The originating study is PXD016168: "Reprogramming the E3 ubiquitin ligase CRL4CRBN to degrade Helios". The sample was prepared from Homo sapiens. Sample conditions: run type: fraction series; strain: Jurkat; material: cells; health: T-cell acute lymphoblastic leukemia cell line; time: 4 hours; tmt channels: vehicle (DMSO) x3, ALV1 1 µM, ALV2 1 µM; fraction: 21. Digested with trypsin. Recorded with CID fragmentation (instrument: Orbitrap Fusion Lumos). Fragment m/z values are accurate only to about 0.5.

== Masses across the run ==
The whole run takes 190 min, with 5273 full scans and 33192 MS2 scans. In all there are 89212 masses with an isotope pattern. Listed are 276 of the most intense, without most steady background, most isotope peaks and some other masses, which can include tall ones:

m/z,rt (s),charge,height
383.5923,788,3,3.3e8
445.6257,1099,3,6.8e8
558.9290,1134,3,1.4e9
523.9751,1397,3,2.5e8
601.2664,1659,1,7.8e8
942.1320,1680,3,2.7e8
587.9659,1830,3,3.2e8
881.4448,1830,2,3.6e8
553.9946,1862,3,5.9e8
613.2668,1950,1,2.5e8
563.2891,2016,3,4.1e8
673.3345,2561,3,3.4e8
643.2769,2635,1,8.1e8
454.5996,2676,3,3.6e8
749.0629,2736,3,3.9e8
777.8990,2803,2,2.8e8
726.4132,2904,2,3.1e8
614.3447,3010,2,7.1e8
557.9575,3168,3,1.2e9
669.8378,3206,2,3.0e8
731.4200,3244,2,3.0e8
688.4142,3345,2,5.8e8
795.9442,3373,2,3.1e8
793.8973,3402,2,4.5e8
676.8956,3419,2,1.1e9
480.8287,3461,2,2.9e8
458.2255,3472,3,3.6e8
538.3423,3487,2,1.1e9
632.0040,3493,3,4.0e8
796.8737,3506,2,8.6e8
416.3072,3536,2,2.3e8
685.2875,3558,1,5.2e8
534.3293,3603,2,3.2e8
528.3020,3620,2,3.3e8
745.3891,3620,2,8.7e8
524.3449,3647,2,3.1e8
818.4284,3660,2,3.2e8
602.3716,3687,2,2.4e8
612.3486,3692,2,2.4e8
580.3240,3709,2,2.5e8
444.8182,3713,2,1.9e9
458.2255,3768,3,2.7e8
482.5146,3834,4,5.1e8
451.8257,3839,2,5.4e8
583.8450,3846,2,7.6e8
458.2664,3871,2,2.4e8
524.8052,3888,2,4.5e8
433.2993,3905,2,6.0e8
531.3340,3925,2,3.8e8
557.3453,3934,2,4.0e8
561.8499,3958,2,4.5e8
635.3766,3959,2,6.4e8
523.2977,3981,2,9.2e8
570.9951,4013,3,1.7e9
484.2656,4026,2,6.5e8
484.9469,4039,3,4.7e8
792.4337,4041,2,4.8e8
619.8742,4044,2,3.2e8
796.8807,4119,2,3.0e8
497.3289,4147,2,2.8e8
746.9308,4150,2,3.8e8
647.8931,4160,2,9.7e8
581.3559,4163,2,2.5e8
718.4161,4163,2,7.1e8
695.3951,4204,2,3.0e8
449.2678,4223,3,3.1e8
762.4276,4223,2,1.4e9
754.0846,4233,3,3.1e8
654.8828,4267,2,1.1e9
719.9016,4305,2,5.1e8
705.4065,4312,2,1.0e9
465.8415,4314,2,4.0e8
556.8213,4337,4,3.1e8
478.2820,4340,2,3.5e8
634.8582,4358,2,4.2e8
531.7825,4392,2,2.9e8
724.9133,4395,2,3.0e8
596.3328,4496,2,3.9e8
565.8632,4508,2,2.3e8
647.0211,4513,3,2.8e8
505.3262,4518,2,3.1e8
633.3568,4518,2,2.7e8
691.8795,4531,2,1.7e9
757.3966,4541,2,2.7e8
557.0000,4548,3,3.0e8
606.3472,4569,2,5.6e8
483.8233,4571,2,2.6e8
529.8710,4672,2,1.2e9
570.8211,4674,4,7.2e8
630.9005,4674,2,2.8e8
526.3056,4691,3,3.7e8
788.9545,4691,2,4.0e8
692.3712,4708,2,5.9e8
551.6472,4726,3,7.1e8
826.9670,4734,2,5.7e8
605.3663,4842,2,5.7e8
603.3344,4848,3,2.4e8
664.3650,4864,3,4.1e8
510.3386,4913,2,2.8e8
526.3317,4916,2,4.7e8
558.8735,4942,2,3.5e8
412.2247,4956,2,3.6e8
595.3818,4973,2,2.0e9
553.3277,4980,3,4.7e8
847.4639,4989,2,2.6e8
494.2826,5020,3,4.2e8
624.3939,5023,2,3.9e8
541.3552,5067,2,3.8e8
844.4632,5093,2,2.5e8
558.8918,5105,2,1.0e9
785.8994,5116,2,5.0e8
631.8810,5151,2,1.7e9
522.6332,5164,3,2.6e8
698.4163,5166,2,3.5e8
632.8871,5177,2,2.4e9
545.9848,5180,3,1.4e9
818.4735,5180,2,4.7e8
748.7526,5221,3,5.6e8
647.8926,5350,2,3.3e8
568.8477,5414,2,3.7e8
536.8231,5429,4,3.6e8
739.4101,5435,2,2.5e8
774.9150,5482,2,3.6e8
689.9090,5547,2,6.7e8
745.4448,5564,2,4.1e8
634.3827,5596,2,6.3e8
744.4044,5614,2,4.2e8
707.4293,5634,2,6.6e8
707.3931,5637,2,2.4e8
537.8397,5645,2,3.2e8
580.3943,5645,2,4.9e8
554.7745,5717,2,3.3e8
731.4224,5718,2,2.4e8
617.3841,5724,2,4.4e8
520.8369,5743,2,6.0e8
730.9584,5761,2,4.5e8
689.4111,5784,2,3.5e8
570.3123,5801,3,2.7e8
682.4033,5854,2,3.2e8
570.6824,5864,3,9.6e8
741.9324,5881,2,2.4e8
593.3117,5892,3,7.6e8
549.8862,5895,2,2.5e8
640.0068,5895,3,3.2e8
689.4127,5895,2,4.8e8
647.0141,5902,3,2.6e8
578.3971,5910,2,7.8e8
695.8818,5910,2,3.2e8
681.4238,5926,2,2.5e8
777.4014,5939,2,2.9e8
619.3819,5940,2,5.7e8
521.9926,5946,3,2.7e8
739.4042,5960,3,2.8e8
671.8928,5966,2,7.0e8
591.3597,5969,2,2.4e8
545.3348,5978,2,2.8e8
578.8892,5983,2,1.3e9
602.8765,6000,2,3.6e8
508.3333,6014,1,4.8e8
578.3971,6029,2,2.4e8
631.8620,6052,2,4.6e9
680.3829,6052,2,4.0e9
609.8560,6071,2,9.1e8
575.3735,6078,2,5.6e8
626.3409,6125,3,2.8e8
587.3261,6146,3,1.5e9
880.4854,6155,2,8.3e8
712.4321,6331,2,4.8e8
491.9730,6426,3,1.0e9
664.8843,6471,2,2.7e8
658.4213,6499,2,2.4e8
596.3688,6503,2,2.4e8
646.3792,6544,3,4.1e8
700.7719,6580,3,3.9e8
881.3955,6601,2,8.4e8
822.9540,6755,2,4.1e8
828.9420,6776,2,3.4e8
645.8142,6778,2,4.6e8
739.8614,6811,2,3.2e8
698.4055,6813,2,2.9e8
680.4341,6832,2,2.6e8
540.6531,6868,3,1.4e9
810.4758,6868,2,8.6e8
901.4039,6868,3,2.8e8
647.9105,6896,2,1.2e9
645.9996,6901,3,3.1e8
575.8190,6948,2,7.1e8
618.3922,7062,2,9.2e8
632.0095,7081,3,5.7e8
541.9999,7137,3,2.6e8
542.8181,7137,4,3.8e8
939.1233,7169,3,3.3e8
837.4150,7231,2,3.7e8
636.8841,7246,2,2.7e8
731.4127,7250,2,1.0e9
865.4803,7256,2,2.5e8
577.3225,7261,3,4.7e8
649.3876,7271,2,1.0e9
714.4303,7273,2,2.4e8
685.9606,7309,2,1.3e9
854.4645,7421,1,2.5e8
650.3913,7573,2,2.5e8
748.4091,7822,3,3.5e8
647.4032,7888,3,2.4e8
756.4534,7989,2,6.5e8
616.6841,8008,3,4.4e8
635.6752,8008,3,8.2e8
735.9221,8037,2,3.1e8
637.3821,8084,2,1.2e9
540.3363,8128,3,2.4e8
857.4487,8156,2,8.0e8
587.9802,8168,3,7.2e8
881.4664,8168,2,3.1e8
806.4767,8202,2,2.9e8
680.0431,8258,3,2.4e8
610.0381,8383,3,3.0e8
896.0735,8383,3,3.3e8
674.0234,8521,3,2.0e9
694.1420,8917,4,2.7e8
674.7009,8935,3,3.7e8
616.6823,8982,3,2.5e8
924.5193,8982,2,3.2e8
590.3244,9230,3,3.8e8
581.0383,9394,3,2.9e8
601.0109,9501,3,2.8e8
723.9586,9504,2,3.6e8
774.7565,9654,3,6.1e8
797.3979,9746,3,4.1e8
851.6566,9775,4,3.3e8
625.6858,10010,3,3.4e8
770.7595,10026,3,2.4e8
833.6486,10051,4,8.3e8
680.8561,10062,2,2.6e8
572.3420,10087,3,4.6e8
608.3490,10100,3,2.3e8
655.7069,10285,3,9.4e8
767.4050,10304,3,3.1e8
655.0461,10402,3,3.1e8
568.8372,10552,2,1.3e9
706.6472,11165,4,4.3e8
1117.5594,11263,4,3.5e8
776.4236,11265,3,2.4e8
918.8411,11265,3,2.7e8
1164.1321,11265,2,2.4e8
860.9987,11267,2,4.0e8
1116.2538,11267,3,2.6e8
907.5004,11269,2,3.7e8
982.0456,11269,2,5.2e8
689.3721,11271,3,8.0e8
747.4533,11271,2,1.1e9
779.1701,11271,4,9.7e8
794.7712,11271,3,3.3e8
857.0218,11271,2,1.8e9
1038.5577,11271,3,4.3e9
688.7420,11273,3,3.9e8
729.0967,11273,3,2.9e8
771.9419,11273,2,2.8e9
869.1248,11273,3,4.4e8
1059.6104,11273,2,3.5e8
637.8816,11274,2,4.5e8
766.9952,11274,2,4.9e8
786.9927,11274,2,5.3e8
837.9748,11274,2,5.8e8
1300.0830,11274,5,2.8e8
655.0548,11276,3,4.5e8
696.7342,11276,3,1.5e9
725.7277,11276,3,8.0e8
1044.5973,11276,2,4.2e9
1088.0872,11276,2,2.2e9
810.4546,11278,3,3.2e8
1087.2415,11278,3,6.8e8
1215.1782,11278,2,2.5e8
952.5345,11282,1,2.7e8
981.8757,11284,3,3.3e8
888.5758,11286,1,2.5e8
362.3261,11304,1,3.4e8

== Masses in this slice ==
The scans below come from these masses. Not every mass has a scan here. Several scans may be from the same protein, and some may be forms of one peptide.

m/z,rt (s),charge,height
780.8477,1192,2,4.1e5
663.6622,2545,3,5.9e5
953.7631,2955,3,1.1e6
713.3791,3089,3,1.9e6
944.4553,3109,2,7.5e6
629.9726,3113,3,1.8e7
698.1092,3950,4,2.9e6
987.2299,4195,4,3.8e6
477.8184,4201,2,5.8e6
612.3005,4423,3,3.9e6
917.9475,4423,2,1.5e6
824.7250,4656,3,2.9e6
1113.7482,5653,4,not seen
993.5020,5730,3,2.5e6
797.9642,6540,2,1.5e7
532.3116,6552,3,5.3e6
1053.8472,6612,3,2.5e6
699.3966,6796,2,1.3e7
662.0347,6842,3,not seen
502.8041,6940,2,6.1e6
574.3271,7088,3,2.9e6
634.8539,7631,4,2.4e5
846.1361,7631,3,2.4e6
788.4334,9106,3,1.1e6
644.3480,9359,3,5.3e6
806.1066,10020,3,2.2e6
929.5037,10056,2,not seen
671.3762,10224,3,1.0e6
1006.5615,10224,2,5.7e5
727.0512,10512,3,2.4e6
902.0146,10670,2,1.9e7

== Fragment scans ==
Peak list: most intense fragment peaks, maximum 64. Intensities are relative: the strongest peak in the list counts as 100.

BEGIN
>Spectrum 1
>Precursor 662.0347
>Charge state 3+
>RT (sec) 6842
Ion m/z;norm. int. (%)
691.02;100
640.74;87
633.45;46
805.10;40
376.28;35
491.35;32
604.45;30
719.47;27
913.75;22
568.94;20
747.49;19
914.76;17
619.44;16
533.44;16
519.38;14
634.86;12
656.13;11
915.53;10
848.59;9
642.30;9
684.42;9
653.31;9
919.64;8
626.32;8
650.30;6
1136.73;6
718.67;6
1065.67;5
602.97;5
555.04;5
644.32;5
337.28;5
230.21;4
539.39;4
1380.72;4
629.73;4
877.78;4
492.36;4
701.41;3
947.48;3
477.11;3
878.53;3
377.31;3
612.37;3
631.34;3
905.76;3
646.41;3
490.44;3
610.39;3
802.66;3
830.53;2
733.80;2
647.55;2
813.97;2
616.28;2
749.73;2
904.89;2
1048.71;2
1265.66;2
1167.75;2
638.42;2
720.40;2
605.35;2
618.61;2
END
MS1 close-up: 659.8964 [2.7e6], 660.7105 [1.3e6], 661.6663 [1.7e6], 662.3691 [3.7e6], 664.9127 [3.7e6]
What each peak is: b11++ (691.02), b10++ (633.45), b13++ (805.10), y1+ (376.28), y2+ (491.35), y3+ (604.45), y4+ (719.47), b9++ (568.94), b12++ (747.49), b8++ (533.44), precursor-H2O+++ (656.13), y5+ (848.59), y10++ (642.30), b4-NH3+ (684.42), y6+ (919.64), b9+ (1136.73), b8+ (1065.67), b11+ (1380.72), y2+ isotope (492.36), b6-NH3+ (878.53), y1+ isotope (377.31), y5-H2O+ (830.53), b10+ (1265.66), y4+ isotope (720.40), y3+ isotope (605.35)
Best hit: [+229.1629]-ARPFPD[-18.0106]GLAEDIDK[+229.1629]
How sure: good, 85%
Protein: Elongation factor 2 (EEF2, P13639)

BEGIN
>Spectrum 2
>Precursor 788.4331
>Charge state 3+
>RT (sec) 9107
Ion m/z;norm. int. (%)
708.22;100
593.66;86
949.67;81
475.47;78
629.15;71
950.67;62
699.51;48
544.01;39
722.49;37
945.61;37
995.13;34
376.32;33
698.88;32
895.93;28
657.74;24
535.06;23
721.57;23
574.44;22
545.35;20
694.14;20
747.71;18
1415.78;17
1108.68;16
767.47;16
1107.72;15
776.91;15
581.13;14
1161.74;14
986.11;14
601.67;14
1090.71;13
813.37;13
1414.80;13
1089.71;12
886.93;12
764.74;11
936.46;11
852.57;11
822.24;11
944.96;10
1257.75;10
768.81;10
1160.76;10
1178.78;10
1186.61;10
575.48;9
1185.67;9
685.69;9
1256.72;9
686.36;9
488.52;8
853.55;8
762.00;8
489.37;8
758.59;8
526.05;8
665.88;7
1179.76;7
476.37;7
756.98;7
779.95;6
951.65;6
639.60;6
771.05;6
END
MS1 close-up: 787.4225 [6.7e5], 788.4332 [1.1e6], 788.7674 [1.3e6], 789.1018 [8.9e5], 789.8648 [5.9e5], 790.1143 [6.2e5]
What each peak is: b11++ (708.22), b8++ (593.66), y6+ (949.67), y2+ (475.47), b9++ (629.15), y6+ isotope (950.67), b7++ (544.01), y1+ (376.32), b11-H2O++ (698.88), b14++ (895.93), b10++ (657.74), y4+ (721.57), y3+ (574.44), y8-H2O++ (545.35), y8+ (1107.72), y9-H2O++ (581.13), y9-NH3+ (1161.74), y8-NH3+ (1090.71), b11+ (1414.80), y8-H2O+ (1089.71), y5+ (852.57), b13++ (822.24), b15++ (944.96), y9-H2O+ (1160.76), y9+ (1178.78), y3+ isotope (575.48), b8+ (1185.67), b9+ (1256.72), y7++ (526.05), y9+ isotope (1179.76), y2+ isotope (476.37), y10++ (639.60)
Best hit: [+229.1629]-HVFEESQVAGTPMFVVK[+229.1629]
How sure: firm, 99%
Protein: Elongation factor 2 (EEF2, P13639)

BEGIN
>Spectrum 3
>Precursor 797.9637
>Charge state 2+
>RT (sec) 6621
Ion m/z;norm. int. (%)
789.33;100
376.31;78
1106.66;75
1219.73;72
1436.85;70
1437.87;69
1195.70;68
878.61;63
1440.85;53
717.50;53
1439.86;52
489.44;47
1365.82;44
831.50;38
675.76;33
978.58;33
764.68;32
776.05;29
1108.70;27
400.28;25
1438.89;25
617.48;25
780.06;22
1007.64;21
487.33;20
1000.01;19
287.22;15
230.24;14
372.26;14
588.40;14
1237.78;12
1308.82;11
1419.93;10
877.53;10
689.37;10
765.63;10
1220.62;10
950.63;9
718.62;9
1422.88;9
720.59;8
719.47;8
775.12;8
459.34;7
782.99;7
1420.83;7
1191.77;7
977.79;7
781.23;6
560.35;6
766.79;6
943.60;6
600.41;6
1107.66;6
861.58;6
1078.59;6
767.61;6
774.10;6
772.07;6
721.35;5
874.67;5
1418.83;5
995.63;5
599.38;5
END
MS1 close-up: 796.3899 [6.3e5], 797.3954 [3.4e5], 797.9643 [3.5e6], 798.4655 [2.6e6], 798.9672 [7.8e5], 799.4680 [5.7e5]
What each peak is: precursor-H2O++ (789.33), y1+ (376.31), b8+ (1106.66), b9+ (1219.73), y8+ (1195.70), y5+ (878.61), b5+ (717.50), y2+ (489.44), b6+ (831.50), b7+ (978.58), y4+ (764.68), y7+ (1108.70), b2+ (400.28), y3+ (617.48), y6+ (1007.64), b3+ (487.33), b1+ (287.22), a2+ (372.26), b4+ (588.40), y9+ (1308.82), y4+ isotope (765.63), b9+ isotope (1220.62), a7+ (950.63), b5+ isotope (718.62), a3+ (459.34), a9+ (1191.77), a4+ (560.35), y3-NH3+ (600.41), b8+ isotope (1107.66), y5-NH3+ (861.58), a8+ (1078.59), y3-H2O+ (599.38)
Best hit: [+229.1629]-GLSTENFQIK[+229.1629]
How sure: firm, 99%
Protein: Tetratricopeptide repeat protein 1 (TTC1, Q99614)

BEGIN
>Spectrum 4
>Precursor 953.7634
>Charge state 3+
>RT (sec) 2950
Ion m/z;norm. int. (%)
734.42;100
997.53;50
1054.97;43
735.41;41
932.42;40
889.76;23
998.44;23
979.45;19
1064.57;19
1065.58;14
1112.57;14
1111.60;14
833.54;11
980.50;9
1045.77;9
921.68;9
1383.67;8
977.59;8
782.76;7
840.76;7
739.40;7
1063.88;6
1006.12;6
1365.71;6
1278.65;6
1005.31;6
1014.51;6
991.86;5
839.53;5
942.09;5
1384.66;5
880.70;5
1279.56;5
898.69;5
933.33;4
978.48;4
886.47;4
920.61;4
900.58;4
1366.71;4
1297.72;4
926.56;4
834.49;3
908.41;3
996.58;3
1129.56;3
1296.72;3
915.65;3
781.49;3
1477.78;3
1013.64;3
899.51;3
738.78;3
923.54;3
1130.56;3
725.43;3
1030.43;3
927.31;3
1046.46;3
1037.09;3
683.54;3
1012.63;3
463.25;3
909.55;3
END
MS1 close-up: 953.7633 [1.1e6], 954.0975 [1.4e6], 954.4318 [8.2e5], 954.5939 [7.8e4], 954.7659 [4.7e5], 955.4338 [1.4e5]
What each peak is: y8+ (734.42), b7+ (997.53), y8+ isotope (735.41), y20++ (932.42), b15-H2O++ (889.76), b7+ isotope (998.44), b7-H2O+ (979.45), y12+ (1064.57), y12+ isotope (1065.58), y9+ (833.54), b7-H2O+ isotope (980.50), b17-H3PO4++ (921.68), b11+ (1383.67), y11+ (977.59), b11-H2O+ (1365.71), b10-H2O+ (1278.65), b5+ (839.53), b16++ (942.09), b11+ isotope (1384.66), b10-H2O+ isotope (1279.56), y11+ isotope (978.48), y10+ (920.61), b11-H2O+ isotope (1366.71), b6+ (926.56), y9+ isotope (834.49), b6-H2O+ (908.41), b8-H3PO4+ (996.58), b10+ (1296.72), y5+ (463.25)
Best hit: [+229.1629]-S[+79.9663]PSEESAPTTSPESVSGSVPSSGSSGR
How sure: tentative, 60%
Other candidates: [+229.1629]-SPS[+79.9663]EESAPTTSPESVSGSVPSSGSSGR (speculative, 25%)
Same sequence; the site is what is uncertain.
Protein: UV excision repair protein RAD23 homolog A (RAD23A, P54725)

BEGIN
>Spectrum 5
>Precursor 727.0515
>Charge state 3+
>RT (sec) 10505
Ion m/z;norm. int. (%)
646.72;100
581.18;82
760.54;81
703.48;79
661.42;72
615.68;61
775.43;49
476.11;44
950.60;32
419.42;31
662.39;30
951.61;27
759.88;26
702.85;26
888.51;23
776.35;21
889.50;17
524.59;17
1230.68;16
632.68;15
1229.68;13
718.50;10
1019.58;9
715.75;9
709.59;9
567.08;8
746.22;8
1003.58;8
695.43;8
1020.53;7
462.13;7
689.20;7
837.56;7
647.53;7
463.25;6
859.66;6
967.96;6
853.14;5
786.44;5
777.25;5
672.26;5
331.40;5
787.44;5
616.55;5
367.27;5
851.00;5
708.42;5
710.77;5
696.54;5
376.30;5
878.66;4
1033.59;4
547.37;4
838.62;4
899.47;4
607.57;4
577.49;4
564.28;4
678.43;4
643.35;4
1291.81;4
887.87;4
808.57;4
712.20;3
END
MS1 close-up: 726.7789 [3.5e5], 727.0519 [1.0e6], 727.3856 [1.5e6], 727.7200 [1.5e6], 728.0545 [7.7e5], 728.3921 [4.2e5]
What each peak is: b9++ (646.72), b8++ (581.18), y6+ (661.42), y11++ (615.68), y7+ (775.43), b6++ (476.11), b6+ (950.60), b5++ (419.42), y6+ isotope (662.39), b11++ (759.88), b10++ (702.85), y8+ (888.51), y7+ isotope (776.35), b7++ (524.59), y11+ (1229.68), y9+ (1019.58), y10++ (567.08), y9+ isotope (1020.53), b5+ (837.56), y6++ (331.40), b1+ (367.27), b4+ (708.42), y5-NH3+ (547.37), b5+ isotope (838.62), b3+ (577.49), y5+ (564.28), y6-H2O+ (643.35), b9+ (1291.81), b12++ (808.57)
Best hit: [+229.1629]-HPLMELPLMINPTGC[+57.0215]AR
How sure: firm, 99%
Protein: Histone-lysine N-methyltransferase 2D (KMT2D, O14686)

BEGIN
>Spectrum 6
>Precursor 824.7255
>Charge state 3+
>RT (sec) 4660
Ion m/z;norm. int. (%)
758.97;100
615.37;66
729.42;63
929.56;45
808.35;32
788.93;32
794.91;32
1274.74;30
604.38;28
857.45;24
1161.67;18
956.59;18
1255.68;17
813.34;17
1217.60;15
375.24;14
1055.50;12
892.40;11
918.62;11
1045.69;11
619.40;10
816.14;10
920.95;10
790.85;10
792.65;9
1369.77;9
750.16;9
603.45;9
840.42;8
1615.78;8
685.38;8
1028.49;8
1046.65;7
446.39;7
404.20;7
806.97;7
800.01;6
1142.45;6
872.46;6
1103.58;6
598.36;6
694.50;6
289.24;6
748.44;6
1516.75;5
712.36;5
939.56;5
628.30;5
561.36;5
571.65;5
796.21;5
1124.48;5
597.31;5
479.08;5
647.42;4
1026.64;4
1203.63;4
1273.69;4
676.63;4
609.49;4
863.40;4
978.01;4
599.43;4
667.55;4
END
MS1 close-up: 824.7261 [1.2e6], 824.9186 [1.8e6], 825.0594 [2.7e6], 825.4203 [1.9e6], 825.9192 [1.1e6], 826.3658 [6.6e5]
What each peak is: b12++ (758.97), y5+ (615.37), y6+ (729.42), b15++ (929.56), b13++ (808.35), y7+ (857.45), y8+ (956.59), b10+ (1255.68), y10+ (1217.60), b8+ (1055.50), b7+ (892.40), a4+ or b10-H2O++ (619.40), y13++ (790.85), b11+ (1369.77), b12-H2O++ (750.16), y7-NH3+ (840.42), b13+ (1615.78), b11++ (685.38), y3+ (404.20), b9+ (1142.45), b14++ (872.46), y9+ (1103.58), y5-NH3+ (598.36), y2+ (289.24), b5+ (748.44), b12+ (1516.75), y6-NH3+ (712.36), y8-NH3+ (939.56), b10++ (628.30), b9-H2O+ (1124.48), y5-H2O+ (597.31), b4+ (647.42), y10++ (609.49), b16++ (978.01)
Best hit: [+229.1629]-QDSSTGSYSINFVQNPNN[+0.9840]NR
How sure: fair, 65%
Other candidates: [+229.1629]-QDSSTGSYSINFVQNPNNN[+0.9840]R (speculative, 25%); [+229.1629]-QDSSTGSYSINFVQNPN[+0.9840]NNR (speculative, 10%)
Same sequence; the site is what is uncertain.
Protein: Tetratricopeptide repeat protein 1 (TTC1, Q99614)

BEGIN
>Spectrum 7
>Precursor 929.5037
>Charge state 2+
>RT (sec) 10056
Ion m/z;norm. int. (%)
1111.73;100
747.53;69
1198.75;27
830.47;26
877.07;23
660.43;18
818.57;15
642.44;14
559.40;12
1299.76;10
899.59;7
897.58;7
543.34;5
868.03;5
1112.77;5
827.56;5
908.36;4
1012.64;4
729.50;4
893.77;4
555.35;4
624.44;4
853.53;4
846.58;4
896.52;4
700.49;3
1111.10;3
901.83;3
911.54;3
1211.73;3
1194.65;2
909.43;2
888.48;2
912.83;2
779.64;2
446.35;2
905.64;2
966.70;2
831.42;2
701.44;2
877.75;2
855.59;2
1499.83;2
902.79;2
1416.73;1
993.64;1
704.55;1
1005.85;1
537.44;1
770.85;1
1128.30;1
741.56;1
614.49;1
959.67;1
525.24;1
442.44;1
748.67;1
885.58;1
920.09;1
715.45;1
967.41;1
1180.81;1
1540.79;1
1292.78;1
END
What each peak is: b8+ (1111.73), y8+ (747.53), b9+ (1198.75), y7+ (660.43), y7-H2O+ (642.44), b3+ (559.40), y13+ (1299.76), b6+ (899.59), b8+ isotope (1112.77), b7+ (1012.64), y8-H2O+ (729.50), y9+ (846.58), y8+ isotope (748.67)
Best hit: [+229.1629]-ESLPQDLVSPSGTLVS
How sure: firm, 99%
Protein: Tectonic-like complex member MKS1 (MKS1, Q9NXB0)

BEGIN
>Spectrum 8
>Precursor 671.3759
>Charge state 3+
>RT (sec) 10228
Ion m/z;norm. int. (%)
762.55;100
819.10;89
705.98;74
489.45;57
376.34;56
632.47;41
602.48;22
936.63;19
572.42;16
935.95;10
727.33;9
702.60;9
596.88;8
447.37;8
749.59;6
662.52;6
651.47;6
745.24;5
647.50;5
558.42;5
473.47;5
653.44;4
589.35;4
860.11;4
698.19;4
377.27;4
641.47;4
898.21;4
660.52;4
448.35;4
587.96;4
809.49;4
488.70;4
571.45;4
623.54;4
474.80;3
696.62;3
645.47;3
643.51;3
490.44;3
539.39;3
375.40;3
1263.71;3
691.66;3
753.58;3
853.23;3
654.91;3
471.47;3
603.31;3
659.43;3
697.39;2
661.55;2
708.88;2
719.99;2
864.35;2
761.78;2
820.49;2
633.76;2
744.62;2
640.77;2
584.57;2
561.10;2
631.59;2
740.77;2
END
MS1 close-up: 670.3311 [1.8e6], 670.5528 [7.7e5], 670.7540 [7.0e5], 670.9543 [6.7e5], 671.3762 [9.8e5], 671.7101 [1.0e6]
What each peak is: b12++ (762.55), b13++ (819.10), b11++ (705.98), y2+ (489.45), y1+ (376.34), b10++ (632.47), y3+ (602.48), b3-NH3+ (572.42), b9++ (596.88), y4+ (749.59), b3+ (589.35), y1+ isotope (377.27), b3-H2O+ (571.45), b7++ (474.80), y2+ isotope (490.44), b8++ (539.39), b10+ (1263.71), y3+ isotope (603.31)
Best hit: [+229.1629]-VM[+15.9949]ISSNAEDAFLIK[+229.1629]
How sure: firm, 99%
Protein: DNA-directed RNA polymerase III subunit RPC2 (POLR3B, Q9NW08)

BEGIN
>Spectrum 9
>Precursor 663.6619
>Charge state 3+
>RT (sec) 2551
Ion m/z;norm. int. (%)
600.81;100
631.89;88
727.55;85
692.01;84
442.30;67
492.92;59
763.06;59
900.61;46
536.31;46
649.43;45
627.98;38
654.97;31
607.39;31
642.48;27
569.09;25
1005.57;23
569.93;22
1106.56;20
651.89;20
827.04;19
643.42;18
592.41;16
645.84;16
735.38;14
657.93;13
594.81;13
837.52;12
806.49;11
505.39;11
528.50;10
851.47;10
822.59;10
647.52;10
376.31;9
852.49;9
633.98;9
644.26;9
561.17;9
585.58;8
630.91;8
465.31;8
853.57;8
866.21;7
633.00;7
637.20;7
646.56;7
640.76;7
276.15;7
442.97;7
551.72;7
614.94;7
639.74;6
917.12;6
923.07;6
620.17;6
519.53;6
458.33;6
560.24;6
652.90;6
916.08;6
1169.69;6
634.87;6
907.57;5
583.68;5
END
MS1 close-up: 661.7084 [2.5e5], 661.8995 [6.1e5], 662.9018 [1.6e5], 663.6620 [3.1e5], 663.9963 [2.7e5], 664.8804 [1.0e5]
What each peak is: y16+++ (600.81), y13++ (727.55), y12++ (692.01), y6++ (442.30), y7++ (492.92), y14++ (763.06), y16++ (900.61), b4+ (536.31), y10++ (627.98), b5+ (607.39), b10+ (1005.57), b11+ (1106.56), y15++ (827.04), y9++ (592.41), b13++ (645.84), b7+ (735.38), precursor-H2O+++ (657.93), b8+ (806.49), y8++ (528.50), y1+ (376.31), b3+ (465.31), y8-H2O++ (519.53)
Best hit: [+42.0106]-M[+15.9949]FQAAGAAQATPSHDAK[+229.1629]
How sure: firm, 98%
Protein: LIM domain-containing protein 2 (LIMD2, Q9BT23)

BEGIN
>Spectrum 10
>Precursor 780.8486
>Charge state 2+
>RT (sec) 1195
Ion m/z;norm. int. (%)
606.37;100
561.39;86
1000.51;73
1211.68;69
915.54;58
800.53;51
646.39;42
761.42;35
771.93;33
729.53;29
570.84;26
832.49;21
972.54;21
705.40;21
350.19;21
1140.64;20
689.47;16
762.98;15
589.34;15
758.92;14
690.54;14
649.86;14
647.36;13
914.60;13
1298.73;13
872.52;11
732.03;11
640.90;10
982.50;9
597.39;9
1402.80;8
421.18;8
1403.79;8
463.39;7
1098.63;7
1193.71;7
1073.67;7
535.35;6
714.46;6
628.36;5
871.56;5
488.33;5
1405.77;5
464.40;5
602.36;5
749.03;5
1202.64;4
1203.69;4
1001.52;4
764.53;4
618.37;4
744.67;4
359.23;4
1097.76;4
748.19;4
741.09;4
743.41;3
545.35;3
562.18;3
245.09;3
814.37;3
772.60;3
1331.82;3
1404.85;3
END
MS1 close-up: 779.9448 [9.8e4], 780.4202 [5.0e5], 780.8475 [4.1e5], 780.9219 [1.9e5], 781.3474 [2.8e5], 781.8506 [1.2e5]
What each peak is: b3+ (561.39), y11+ (1000.51), b11+ (1211.68), b7+ (915.54), b6+ (800.53), y7+ (646.39), y8+ (761.42), precursor-H2O++ (771.93), b5+ (729.53), y9+ (832.49), b8+ (972.54), y3+ (350.19), b10+ (1140.64), y6+ (589.34), y7+ isotope (647.36), b12+ (1298.73), y11-H2O+ (982.50), y4+ (421.18), b11-H2O+ (1193.71), y7-H2O+ (628.36), y11+ isotope (1001.52), y8-H2O+ (743.41), y9-H2O+ (814.37)
Best hit: [+229.1629]-DSEPAADGPAASED
How sure: firm, 99%
Protein: Histone-lysine N-methyltransferase 2D (KMT2D, O14686)

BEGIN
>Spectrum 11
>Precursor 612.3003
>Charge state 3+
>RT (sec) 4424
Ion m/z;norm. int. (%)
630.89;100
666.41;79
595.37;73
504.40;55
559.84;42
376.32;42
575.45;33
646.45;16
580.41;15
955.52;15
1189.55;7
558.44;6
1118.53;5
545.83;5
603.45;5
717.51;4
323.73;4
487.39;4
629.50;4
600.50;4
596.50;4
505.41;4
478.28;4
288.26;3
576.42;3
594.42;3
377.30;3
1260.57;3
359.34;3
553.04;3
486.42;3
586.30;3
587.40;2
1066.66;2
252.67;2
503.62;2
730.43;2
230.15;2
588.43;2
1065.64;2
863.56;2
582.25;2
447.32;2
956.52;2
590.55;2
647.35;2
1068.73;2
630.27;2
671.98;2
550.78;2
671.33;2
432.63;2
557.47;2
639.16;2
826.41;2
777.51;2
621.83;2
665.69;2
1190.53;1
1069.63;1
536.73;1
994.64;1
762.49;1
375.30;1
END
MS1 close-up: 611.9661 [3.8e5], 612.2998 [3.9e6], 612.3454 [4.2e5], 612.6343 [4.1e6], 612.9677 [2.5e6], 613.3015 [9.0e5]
What each peak is: b8++ (630.89), b3+ or b9++ (666.41), b7++ (595.37), y2+ (504.40), b6++ (559.84), y1+ (376.32), y3+ (575.45), y4+ (646.45), b5+ (955.52), b7+ (1189.55), y3-NH3+ (558.44), b6+ (1118.53), y5+ (717.51), y4++ (323.73), y2-NH3+ (487.39), y4-NH3+ (629.50), b5++ (478.28), y3++ (288.26), y1+ isotope (377.30), b8+ (1260.57), y2-H2O+ (486.42), b7-H2O++ (586.30), b10++ (730.43), y6-NH3+ (863.56), b5+ isotope (956.52), y4+ isotope (647.35), b4+ (826.41), b7+ isotope (1190.53)
Best hit: [+229.1629]-C[+57.0215]EFC[+57.0215]EYAAAQK[+229.1629]
How sure: firm, 99%
Protein: Zinc finger protein 217 (ZNF217, O75362)

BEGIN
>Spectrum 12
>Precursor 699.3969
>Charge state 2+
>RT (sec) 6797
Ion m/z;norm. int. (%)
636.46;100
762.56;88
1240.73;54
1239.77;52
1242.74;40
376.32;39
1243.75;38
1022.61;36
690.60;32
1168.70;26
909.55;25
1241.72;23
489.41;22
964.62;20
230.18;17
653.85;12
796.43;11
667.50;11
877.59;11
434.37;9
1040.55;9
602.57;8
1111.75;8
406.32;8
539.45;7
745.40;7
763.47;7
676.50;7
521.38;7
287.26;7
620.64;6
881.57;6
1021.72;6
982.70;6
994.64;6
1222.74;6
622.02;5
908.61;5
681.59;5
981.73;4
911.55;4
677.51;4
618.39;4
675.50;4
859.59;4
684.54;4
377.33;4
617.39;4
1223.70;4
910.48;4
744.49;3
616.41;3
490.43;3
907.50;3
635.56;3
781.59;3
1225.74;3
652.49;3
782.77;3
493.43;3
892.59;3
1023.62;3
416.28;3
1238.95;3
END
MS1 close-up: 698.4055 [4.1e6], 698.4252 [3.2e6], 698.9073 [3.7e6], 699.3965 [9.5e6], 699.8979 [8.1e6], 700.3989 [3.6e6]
What each peak is: b4+ (636.46), y4+ (762.56), y1+ (376.32), b7+ (1022.61), precursor-H2O++ (690.60), b6+ (909.55), y2+ (489.41), y6+ (964.62), b5+ (796.43), y5+ (877.59), b2+ (434.37), y3+ (602.57), y7+ (1111.75), a2+ (406.32), y4+ isotope (763.47), b3+ (521.38), b1+ (287.26), a6+ (881.57), a7+ (994.64), b4-H2O+ (618.39), y5-H2O+ (859.59), y1+ isotope (377.33), b6+ isotope (910.48), y2+ isotope (490.43), a3+ (493.43), b7+ isotope (1023.62), b2-H2O+ (416.28)
Best hit: [+229.1629]-GFSDC[+57.0215]LLK[+229.1629]
How sure: firm, 99%
Protein: Neuritin (NRN1, Q9NPD7)

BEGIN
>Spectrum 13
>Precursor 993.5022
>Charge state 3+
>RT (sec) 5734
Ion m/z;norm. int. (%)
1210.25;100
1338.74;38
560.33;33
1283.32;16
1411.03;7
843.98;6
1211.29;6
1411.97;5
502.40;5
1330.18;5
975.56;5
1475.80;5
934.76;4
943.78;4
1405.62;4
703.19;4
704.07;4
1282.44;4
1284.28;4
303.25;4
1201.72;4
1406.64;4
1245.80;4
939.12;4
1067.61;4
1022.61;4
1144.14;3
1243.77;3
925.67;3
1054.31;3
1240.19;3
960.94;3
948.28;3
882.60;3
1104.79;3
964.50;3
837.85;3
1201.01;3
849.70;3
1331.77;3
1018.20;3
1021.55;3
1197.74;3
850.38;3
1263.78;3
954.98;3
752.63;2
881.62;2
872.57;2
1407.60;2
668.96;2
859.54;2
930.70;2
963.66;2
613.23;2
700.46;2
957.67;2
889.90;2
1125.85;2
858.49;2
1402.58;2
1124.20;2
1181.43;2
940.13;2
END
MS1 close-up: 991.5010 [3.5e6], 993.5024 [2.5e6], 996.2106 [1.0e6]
What each peak is: y22++ (1210.25), b24++ (1338.74), b4+ (560.33), y2+ (303.25), b22++ (1245.80), b19++ (1067.61), b16++ (925.67), y25++ (1331.77), b18++ (1018.20), b7+ (872.57), b20++ (1124.20)
Best hit: [+229.1629]-SAGDPSQPRPNPPTFAQGVINEADQR
How sure: firm, 99%
Protein: Histone-lysine N-methyltransferase 2D (KMT2D, O14686)

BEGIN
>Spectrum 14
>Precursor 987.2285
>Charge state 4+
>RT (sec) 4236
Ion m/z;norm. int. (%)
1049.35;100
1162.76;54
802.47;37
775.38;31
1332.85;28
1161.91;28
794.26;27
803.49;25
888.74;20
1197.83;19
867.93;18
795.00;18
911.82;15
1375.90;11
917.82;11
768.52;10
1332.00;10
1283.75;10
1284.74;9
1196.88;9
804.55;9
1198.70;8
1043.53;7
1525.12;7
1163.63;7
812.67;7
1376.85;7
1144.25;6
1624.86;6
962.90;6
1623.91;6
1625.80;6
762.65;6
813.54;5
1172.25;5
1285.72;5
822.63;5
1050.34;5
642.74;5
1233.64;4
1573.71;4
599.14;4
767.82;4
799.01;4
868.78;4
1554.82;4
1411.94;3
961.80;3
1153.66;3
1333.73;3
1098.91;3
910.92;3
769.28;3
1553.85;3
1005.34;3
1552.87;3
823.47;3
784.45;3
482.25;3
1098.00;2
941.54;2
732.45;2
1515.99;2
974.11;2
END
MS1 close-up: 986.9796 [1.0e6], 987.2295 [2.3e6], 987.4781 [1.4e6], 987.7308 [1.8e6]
What each peak is: y23++ (1161.91), y16++ (794.26), y27++ (1332.00), y24++ or y37+++ (1196.88), y20++ (1005.34), b6+ (732.45)
Best hit: [+229.1629]-AGQ[+0.9840]GTSAPPEASPTAAPESSTSFPPAPTSGM[+15.9949]SHPPPAAR
How sure: speculative, 20%
Other candidates: [+229.1629]-AGQGTSAPPEASPTAAPESSTSFPPAPTSGM[+15.9949]SHPPPAAR selected as M+1 (speculative, 10%); [+229.1629]-AGQGTSAPPEASPTAAPESSTSFPPAPTSGM[+15.9949]SHPPPAAR[+0.9840] (speculative, 5%)
Protein: UV excision repair protein RAD23 homolog A (RAD23A, P54725), if the peptide is right

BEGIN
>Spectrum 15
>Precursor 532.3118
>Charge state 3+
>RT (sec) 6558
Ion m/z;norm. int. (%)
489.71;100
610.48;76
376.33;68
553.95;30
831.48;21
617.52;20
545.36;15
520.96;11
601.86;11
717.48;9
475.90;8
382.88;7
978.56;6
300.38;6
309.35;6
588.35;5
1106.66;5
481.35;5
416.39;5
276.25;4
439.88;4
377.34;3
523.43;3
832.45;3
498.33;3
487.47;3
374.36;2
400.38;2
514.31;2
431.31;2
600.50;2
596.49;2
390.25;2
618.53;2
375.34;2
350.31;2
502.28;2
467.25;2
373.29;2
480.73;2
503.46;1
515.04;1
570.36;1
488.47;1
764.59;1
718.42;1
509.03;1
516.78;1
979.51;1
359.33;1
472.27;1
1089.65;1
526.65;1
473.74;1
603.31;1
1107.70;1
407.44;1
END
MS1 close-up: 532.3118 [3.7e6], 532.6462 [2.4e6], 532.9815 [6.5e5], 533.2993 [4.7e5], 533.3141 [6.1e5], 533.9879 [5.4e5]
Same neutral mass as scan 3, in a different charge state. Shared peaks include scan 3's b3+, b4+, b5+, b6+, b7+, b8+, y1+ and y3+.
What each peak is: b7++ (489.71), b9++ (610.48), y1+ (376.33), b8++ (553.95), b6+ (831.48), y3+ (617.52), b5+ (717.48), y4++ (382.88), b7+ (978.56), y3++ (309.35), b4+ (588.35), b8+ (1106.66), b6++ (416.39), y5++ (439.88), y1+ isotope (377.34), b6+ isotope (832.45), b3+ (487.47), b2+ (400.38), y3+ isotope (618.53), b5+ isotope (718.42), b7+ isotope (979.51), b8+ isotope (1107.70)
Best hit: [+229.1629]-GLSTENFQIK[+229.1629]
How sure: firm, 99%
Protein: Tetratricopeptide repeat protein 1 (TTC1, Q99614)

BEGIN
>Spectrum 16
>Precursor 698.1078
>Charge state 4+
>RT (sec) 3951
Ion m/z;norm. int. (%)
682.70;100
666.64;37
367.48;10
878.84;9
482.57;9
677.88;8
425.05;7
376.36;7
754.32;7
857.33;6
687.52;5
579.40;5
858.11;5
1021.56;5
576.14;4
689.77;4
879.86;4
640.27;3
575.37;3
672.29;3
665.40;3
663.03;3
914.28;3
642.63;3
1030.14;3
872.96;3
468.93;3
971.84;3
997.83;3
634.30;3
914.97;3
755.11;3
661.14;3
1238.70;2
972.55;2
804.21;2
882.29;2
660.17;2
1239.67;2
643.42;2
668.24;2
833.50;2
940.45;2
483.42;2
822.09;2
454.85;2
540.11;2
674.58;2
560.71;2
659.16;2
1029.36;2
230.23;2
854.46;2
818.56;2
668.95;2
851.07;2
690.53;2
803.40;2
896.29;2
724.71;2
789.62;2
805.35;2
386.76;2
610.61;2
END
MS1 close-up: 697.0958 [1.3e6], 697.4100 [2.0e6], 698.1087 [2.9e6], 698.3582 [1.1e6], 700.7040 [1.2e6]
What each peak is: b9-H2O++ (682.70), y2++ (367.48), y4++ (482.57), y1+ (376.36), y6++ (575.37), b5++ (468.93)
Best hit: [+229.1629]-YREEEM[+15.9949]TVVEEADDDK[+229.1629]K[+229.1629]
How sure: firm, 99%
Protein: Beta-catenin-like protein 1 (CTNNBL1, Q8WYA6)

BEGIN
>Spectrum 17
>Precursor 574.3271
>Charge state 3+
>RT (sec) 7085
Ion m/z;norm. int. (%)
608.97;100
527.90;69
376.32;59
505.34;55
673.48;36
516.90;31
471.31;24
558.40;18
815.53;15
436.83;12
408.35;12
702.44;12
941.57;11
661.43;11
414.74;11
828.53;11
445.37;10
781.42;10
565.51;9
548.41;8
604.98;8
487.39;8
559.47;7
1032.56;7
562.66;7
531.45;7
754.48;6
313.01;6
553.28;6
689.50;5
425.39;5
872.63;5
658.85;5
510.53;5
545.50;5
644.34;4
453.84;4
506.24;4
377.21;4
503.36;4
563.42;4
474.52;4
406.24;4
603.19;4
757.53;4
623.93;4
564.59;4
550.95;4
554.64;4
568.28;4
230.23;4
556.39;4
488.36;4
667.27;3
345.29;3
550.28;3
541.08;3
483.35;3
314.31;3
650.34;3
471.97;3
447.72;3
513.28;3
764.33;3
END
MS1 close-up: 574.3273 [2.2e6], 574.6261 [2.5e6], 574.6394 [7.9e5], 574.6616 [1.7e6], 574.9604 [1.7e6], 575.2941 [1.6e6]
What each peak is: b10++ (608.97), y1+ (376.32), y2+ (505.34), b11++ (673.48), b8++ (516.90), y3-H2O+ (558.40), b6+ (815.53), b7++ (436.83), b6++ (408.35), b5+ (702.44), b2+ (445.37), y2-H2O+ (487.39), y3-H2O+ isotope (559.47), b8+ (1032.56), b7+ (872.63), y6++ (453.84), y2+ isotope (506.24), y1+ isotope (377.21), y4++ (345.29)
Best hit: [+229.1629]-NTSAVLGC[+57.0215]LAEK[+229.1629]
How sure: firm, 99%
Protein: RING finger and SPRY domain-containing protein 1 (RSPRY1, Q96DX4)

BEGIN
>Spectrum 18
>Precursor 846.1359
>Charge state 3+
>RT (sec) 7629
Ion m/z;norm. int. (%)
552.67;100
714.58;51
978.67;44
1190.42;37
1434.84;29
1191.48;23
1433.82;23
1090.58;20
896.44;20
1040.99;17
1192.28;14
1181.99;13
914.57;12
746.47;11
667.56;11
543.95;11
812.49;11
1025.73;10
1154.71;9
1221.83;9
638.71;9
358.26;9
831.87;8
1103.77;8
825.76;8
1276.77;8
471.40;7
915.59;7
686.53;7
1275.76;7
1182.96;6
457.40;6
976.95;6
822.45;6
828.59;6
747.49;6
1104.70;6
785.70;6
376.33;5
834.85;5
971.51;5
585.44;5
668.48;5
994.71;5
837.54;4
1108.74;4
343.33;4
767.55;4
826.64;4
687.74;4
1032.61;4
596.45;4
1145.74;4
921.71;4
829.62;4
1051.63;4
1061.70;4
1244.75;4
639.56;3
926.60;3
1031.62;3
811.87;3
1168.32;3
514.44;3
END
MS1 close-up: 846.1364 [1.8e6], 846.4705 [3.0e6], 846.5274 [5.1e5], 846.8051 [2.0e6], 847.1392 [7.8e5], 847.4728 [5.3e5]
What each peak is: y7++ (552.67), b12+ (1433.82), y18++ (1090.58), b13++ or b7-H2O+ (896.44), y17++ (1040.99), b18++ (1181.99), b7+ (914.57), y6+ (746.47), y9++ (638.71), b1+ (358.26), y7+ (1103.77), b7+ isotope (915.59), b5+ (686.53), y9+ (1275.76), b2+ (457.40), y6+ isotope (747.49), y7+ isotope (1104.70), b4+ (585.44), b6-H2O+ (767.55), b8+ (1061.70), b10-NH3+ (1244.75), y17-H2O++ (1031.62), b3+ (514.44)
Best hit: [+229.1629]-QVGATVEFTVGDK[+229.1629]PVNNFR
How sure: firm, 99%
Protein: Protein unc-119 homolog A (UNC119, Q13432)

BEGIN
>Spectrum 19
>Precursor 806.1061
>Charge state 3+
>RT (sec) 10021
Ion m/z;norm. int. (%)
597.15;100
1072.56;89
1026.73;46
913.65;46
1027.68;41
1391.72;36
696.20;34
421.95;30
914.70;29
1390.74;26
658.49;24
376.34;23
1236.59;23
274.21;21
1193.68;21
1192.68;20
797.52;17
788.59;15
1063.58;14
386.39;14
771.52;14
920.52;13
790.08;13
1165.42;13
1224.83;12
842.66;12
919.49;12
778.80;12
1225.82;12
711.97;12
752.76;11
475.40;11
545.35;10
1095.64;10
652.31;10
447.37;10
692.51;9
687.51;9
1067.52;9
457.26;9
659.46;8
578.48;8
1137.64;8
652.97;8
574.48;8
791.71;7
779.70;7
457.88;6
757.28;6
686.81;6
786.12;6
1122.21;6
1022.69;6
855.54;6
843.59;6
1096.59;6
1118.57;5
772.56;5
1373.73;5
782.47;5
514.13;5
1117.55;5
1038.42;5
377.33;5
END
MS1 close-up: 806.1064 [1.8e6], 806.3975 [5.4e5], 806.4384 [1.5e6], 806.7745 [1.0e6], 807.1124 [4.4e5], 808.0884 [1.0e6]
What each peak is: y10++ (597.15), b18++ (1072.56), b8+ (1026.73), b7+ (913.65), y12++ (696.20), b6++ (421.95), b7+ isotope (914.70), y12+ (1390.74), b4+ (658.49), y2+ (274.21), y10+ (1192.68), b5++ (386.39), b5+ (771.52), b10+ (1224.83), b6+ (842.66), b13++ (778.80), b10+ isotope (1225.82), y13++ (752.76), b3+ (545.35), y9+ (1095.64), b4+ isotope (659.46), b6+ isotope (843.59), y9+ isotope (1096.59), b5+ isotope (772.56), y12-NH3+ (1373.73)
Best hit: [+229.1629]-SLDLLAALPTPPHNQTEDVR
How sure: firm, 99%
Protein: Histone-lysine N-methyltransferase 2D (KMT2D, O14686)

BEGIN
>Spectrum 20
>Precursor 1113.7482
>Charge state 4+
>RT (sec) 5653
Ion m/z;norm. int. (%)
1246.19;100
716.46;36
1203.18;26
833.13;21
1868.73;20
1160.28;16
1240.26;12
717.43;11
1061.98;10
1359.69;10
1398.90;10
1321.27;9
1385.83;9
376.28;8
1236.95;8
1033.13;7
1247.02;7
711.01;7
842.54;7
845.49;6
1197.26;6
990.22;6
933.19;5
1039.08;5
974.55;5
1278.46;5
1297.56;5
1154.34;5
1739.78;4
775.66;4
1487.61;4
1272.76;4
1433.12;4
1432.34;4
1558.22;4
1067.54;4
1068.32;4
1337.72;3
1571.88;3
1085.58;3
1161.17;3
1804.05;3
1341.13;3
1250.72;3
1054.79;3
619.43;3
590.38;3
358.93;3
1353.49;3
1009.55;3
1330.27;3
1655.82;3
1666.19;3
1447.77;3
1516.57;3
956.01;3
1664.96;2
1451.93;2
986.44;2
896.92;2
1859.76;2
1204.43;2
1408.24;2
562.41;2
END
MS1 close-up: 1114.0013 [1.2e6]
What each peak is: b29+++ (1246.19), y5+ (716.46), b28+++ (1203.18), b12++ (833.13), b29++ (1868.73), b27+++ (1160.28), b29-H2O+++ or b29-NH3+++ (1240.26), y5+ isotope (717.43), b25-H2O+++ (1061.98), b33+++ (1359.69), b21++ (1398.90), y21-H2O++ or b32+++ (1321.27), y22-NH3++ (1385.83), y1+ (376.28), y19++ (1236.95), b10++ (711.01), b5+ (842.54), y6+ (845.49), b15++ (990.22), y7+ (974.55), b19++ (1272.76), y10+ (1337.72), y8-H2O+ (1085.58), b28++ (1804.05), b20++ (1341.13), y9+ (1250.72), y4+ (619.43), b8++ (590.38), y5++ (358.93), y21++ (1330.27), y13+ (1655.82), b12+ (1664.96), y3+ (562.41)
Best hit: [+229.1629]-LLRDDEAHLQEDQGEEEC[+57.0215]FHDC[+57.0215]SASFEEEPGADK[+229.1629] selected as M+1
How sure: fair, 75%
Other candidates: [+229.1629]-LLRDDEAHLQEDQ[+0.9840]GEEEC[+57.0215]FHDC[+57.0215]SASFEEEPGADK[+229.1629] (speculative, 10%)
Deamidation and a 13C precursor both add about 1 Da.
Protein: Tetratricopeptide repeat protein 1 (TTC1, Q99614)

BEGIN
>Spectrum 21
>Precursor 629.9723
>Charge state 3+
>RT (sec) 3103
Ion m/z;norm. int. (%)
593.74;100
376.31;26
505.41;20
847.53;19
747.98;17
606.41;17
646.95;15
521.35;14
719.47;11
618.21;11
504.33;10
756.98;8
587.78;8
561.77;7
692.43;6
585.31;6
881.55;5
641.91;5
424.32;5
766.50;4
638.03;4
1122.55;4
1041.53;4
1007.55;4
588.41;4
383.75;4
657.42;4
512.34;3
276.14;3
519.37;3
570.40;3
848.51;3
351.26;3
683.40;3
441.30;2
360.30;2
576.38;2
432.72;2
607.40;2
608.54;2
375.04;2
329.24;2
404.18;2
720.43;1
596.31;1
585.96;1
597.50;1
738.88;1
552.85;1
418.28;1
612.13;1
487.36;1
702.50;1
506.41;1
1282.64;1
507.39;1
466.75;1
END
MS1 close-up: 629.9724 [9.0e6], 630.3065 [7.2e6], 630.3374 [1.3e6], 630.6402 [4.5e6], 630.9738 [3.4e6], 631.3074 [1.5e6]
What each peak is: y1+ (376.31), y2+ (505.41), b6+ (847.53), b11-H2O++ (747.98), y3+ or b4+ (606.41), y6++ (521.35), b5+ (719.47), b7++ (504.33), b11++ (756.98), b8++ (561.77), b10++ (692.43), y7++ (585.31), y5+ (881.55), b6++ (424.32), y4+ (766.50), b8+ (1122.55), y6+ (1041.53), b7+ (1007.55), y4++ (383.75), y6-H2O++ (512.34), b3+ (519.37), b6+ isotope (848.51), b10-H2O++ (683.40), y5++ (441.30), b5++ (360.30), b5+ isotope (720.43), b2+ (418.28), y2+ isotope (506.41)
Best hit: [+229.1629]-GMTSLQC[+57.0215]DC[+57.0215]TEK[+229.1629]
How sure: firm, 99%
Protein: DCN1-like protein 5 (DCUN1D5, Q9BTE7)

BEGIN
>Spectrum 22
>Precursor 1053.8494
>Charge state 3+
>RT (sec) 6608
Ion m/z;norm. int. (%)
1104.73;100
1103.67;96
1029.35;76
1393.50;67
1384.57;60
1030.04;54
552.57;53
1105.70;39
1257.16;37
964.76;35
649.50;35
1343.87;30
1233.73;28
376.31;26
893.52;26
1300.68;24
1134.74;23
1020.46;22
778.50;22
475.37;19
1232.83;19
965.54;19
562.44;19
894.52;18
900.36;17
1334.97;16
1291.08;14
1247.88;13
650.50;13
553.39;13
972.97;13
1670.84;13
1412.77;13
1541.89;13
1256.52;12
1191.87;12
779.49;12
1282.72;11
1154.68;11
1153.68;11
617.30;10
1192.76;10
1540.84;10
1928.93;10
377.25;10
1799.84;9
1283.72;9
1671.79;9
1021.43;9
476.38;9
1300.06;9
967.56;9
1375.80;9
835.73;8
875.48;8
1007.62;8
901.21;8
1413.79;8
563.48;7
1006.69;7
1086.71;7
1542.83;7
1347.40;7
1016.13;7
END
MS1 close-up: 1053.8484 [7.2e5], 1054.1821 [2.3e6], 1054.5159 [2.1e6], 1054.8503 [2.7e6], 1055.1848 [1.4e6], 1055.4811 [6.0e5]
What each peak is: y8+ (1103.67), b17++ (1029.35), y8++ (552.57), b16++ (964.76), y4+ (649.50), y1+ (376.31), y6+ (893.52), b17-NH3++ or b17-H2O++ (1020.46), y5+ (778.50), y2+ (475.37), y19++ or y9+ (1232.83), y3+ (562.44), y6+ isotope (894.52), b15++ (900.36), b22-NH3++ or b22-H2O++ (1291.08), y4+ isotope (650.50), b21++ (1256.52), b20++ (1191.87), y5+ isotope (779.49), b11+ (1282.72), y18++ (1154.68), b10+ (1153.68), b13+ (1540.84), b11+ isotope (1283.72), b22++ (1300.06), b8+ (967.56), b14++ (835.73), b9-NH3+ (1007.62), y8-NH3+ (1086.71), y24+++ (1016.13)
Best hit: LLQIIDRDGEEEEEEEEPLDESSVK[+229.1629]
How sure: firm, 99%
Protein: Beta-catenin-like protein 1 (CTNNBL1, Q8WYA6)

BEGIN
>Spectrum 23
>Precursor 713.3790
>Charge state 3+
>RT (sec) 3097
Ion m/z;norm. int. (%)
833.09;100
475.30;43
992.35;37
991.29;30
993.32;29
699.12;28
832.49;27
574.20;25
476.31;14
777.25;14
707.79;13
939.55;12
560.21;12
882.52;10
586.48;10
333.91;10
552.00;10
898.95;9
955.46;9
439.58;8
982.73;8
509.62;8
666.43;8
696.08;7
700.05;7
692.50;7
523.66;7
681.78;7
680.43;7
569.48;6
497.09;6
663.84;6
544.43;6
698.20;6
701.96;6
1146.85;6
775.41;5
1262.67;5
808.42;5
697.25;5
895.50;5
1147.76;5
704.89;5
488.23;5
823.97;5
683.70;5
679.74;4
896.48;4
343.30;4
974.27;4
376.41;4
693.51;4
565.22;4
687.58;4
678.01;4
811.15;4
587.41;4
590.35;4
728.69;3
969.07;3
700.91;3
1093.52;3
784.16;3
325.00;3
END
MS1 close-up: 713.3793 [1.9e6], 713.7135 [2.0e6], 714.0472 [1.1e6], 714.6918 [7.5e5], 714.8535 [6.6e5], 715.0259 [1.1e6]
What each peak is: y4+ (475.30), y9+ (992.35), y9+ isotope (993.32), b14++ (832.49), y4+ isotope (476.31), y15++ (777.25), precursor-H2O+++ (707.79), b3+ (586.48), b17++ (982.73), b3-NH3+ (569.48), b9+ (1146.85), y7+ (808.42), y8+ (895.50), b9+ isotope (1147.76), b1+ (343.30), y3+ (376.41), b3+ isotope (587.41), y5+ (590.35), y10+ (1093.52)
Best hit: [+229.1629]-LSRPPPPATPSSMDVNSR
How sure: firm, 99%
Protein: Histone-lysine N-methyltransferase 2D (KMT2D, O14686)

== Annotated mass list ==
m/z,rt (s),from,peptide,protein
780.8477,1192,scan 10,[+229.1629]-DSEPAADGPAASED,KMT2D
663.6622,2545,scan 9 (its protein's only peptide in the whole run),[+42.0106]-M[+15.9949]FQAAGAAQATPSHDAK[+229.1629],LIMD2 (rests on one peptide)
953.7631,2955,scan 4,[+229.1629]-S[+79.9663]PSEESAPTTSPESVSGSVPSSGSSGR (site uncertain),RAD23A
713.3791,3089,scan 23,[+229.1629]-LSRPPPPATPSSMDVNSR,KMT2D
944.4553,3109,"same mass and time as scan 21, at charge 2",[+229.1629]-GMTSLQC[+57.0215]DC[+57.0215]TEK[+229.1629],DCUN1D5
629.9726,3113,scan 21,[+229.1629]-GMTSLQC[+57.0215]DC[+57.0215]TEK[+229.1629],DCUN1D5
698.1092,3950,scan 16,[+229.1629]-YREEEM[+15.9949]TVVEEADDDK[+229.1629]K[+229.1629],CTNNBL1
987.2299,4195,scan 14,[+229.1629]-AGQ[+0.9840]GTSAPPEASPTAAPESSTSFPPAPTSGM[+15.9949]SHPPPAAR (only a guess),"RAD23A, if the peptide is right"
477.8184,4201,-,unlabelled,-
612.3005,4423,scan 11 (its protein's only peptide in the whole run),[+229.1629]-C[+57.0215]EFC[+57.0215]EYAAAQK[+229.1629],ZNF217 (rests on one peptide)
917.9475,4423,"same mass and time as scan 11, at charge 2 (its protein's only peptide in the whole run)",[+229.1629]-C[+57.0215]EFC[+57.0215]EYAAAQK[+229.1629],ZNF217 (rests on one peptide)
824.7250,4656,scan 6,[+229.1629]-QDSSTGSYSINFVQNPNN[+0.9840]NR (site uncertain),TTC1
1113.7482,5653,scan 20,[+229.1629]-LLRDDEAHLQEDQGEEEC[+57.0215]FHDC[+57.0215]SASFEEEPGADK[+229.1629] selected as M+1 (uncertain),TTC1
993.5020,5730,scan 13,[+229.1629]-SAGDPSQPRPNPPTFAQGVINEADQR,KMT2D
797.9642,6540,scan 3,[+229.1629]-GLSTENFQIK[+229.1629],TTC1
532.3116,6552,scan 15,[+229.1629]-GLSTENFQIK[+229.1629],TTC1
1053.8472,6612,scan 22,LLQIIDRDGEEEEEEEEPLDESSVK[+229.1629],CTNNBL1
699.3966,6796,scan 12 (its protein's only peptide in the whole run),[+229.1629]-GFSDC[+57.0215]LLK[+229.1629],NRN1 (rests on one peptide)
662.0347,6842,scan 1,[+229.1629]-ARPFPD[-18.0106]GLAEDIDK[+229.1629],EEF2
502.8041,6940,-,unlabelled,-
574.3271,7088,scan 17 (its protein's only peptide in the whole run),[+229.1629]-NTSAVLGC[+57.0215]LAEK[+229.1629],RSPRY1 (rests on one peptide)
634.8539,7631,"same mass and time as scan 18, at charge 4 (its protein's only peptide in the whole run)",[+229.1629]-QVGATVEFTVGDK[+229.1629]PVNNFR,UNC119 (rests on one peptide)
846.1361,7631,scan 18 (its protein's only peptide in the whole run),[+229.1629]-QVGATVEFTVGDK[+229.1629]PVNNFR,UNC119 (rests on one peptide)
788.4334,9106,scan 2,[+229.1629]-HVFEESQVAGTPMFVVK[+229.1629],EEF2
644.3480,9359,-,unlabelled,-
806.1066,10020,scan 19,[+229.1629]-SLDLLAALPTPPHNQTEDVR,KMT2D
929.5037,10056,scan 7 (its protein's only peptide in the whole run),[+229.1629]-ESLPQDLVSPSGTLVS,MKS1 (rests on one peptide)
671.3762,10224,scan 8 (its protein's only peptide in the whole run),[+229.1629]-VM[+15.9949]ISSNAEDAFLIK[+229.1629],POLR3B (rests on one peptide)
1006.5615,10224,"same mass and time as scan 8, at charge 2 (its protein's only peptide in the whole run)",[+229.1629]-VM[+15.9949]ISSNAEDAFLIK[+229.1629],POLR3B (rests on one peptide)
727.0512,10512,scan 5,[+229.1629]-HPLMELPLMINPTGC[+57.0215]AR,KMT2D
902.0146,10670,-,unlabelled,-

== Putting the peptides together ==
- Scans 1 and 2: 2 peptides of Elongation factor 2 (EEF2, P13639). These scans cover residues 606-619 and 769-785 of its 858 residues.
- Scans 3, 6, 15 and 20: 3 peptides of Tetratricopeptide repeat protein 1 (TTC1, Q99614). These scans cover residues 45-78 and 263-292 of its 292 residues.
- Scans 5, 10, 13, 19 and 23: 5 peptides of Histone-lysine N-methyltransferase 2D (KMT2D, O14686). These scans cover residues 12-25, 2772-2789, 3483-3508, 4673-4692 and 5324-5340 of its 5537 residues.
- Scans 16 and 22: 2 peptides of Beta-catenin-like protein 1 (CTNNBL1, Q8WYA6). These scans cover residues 41-57 and 59-83 of its 563 residues.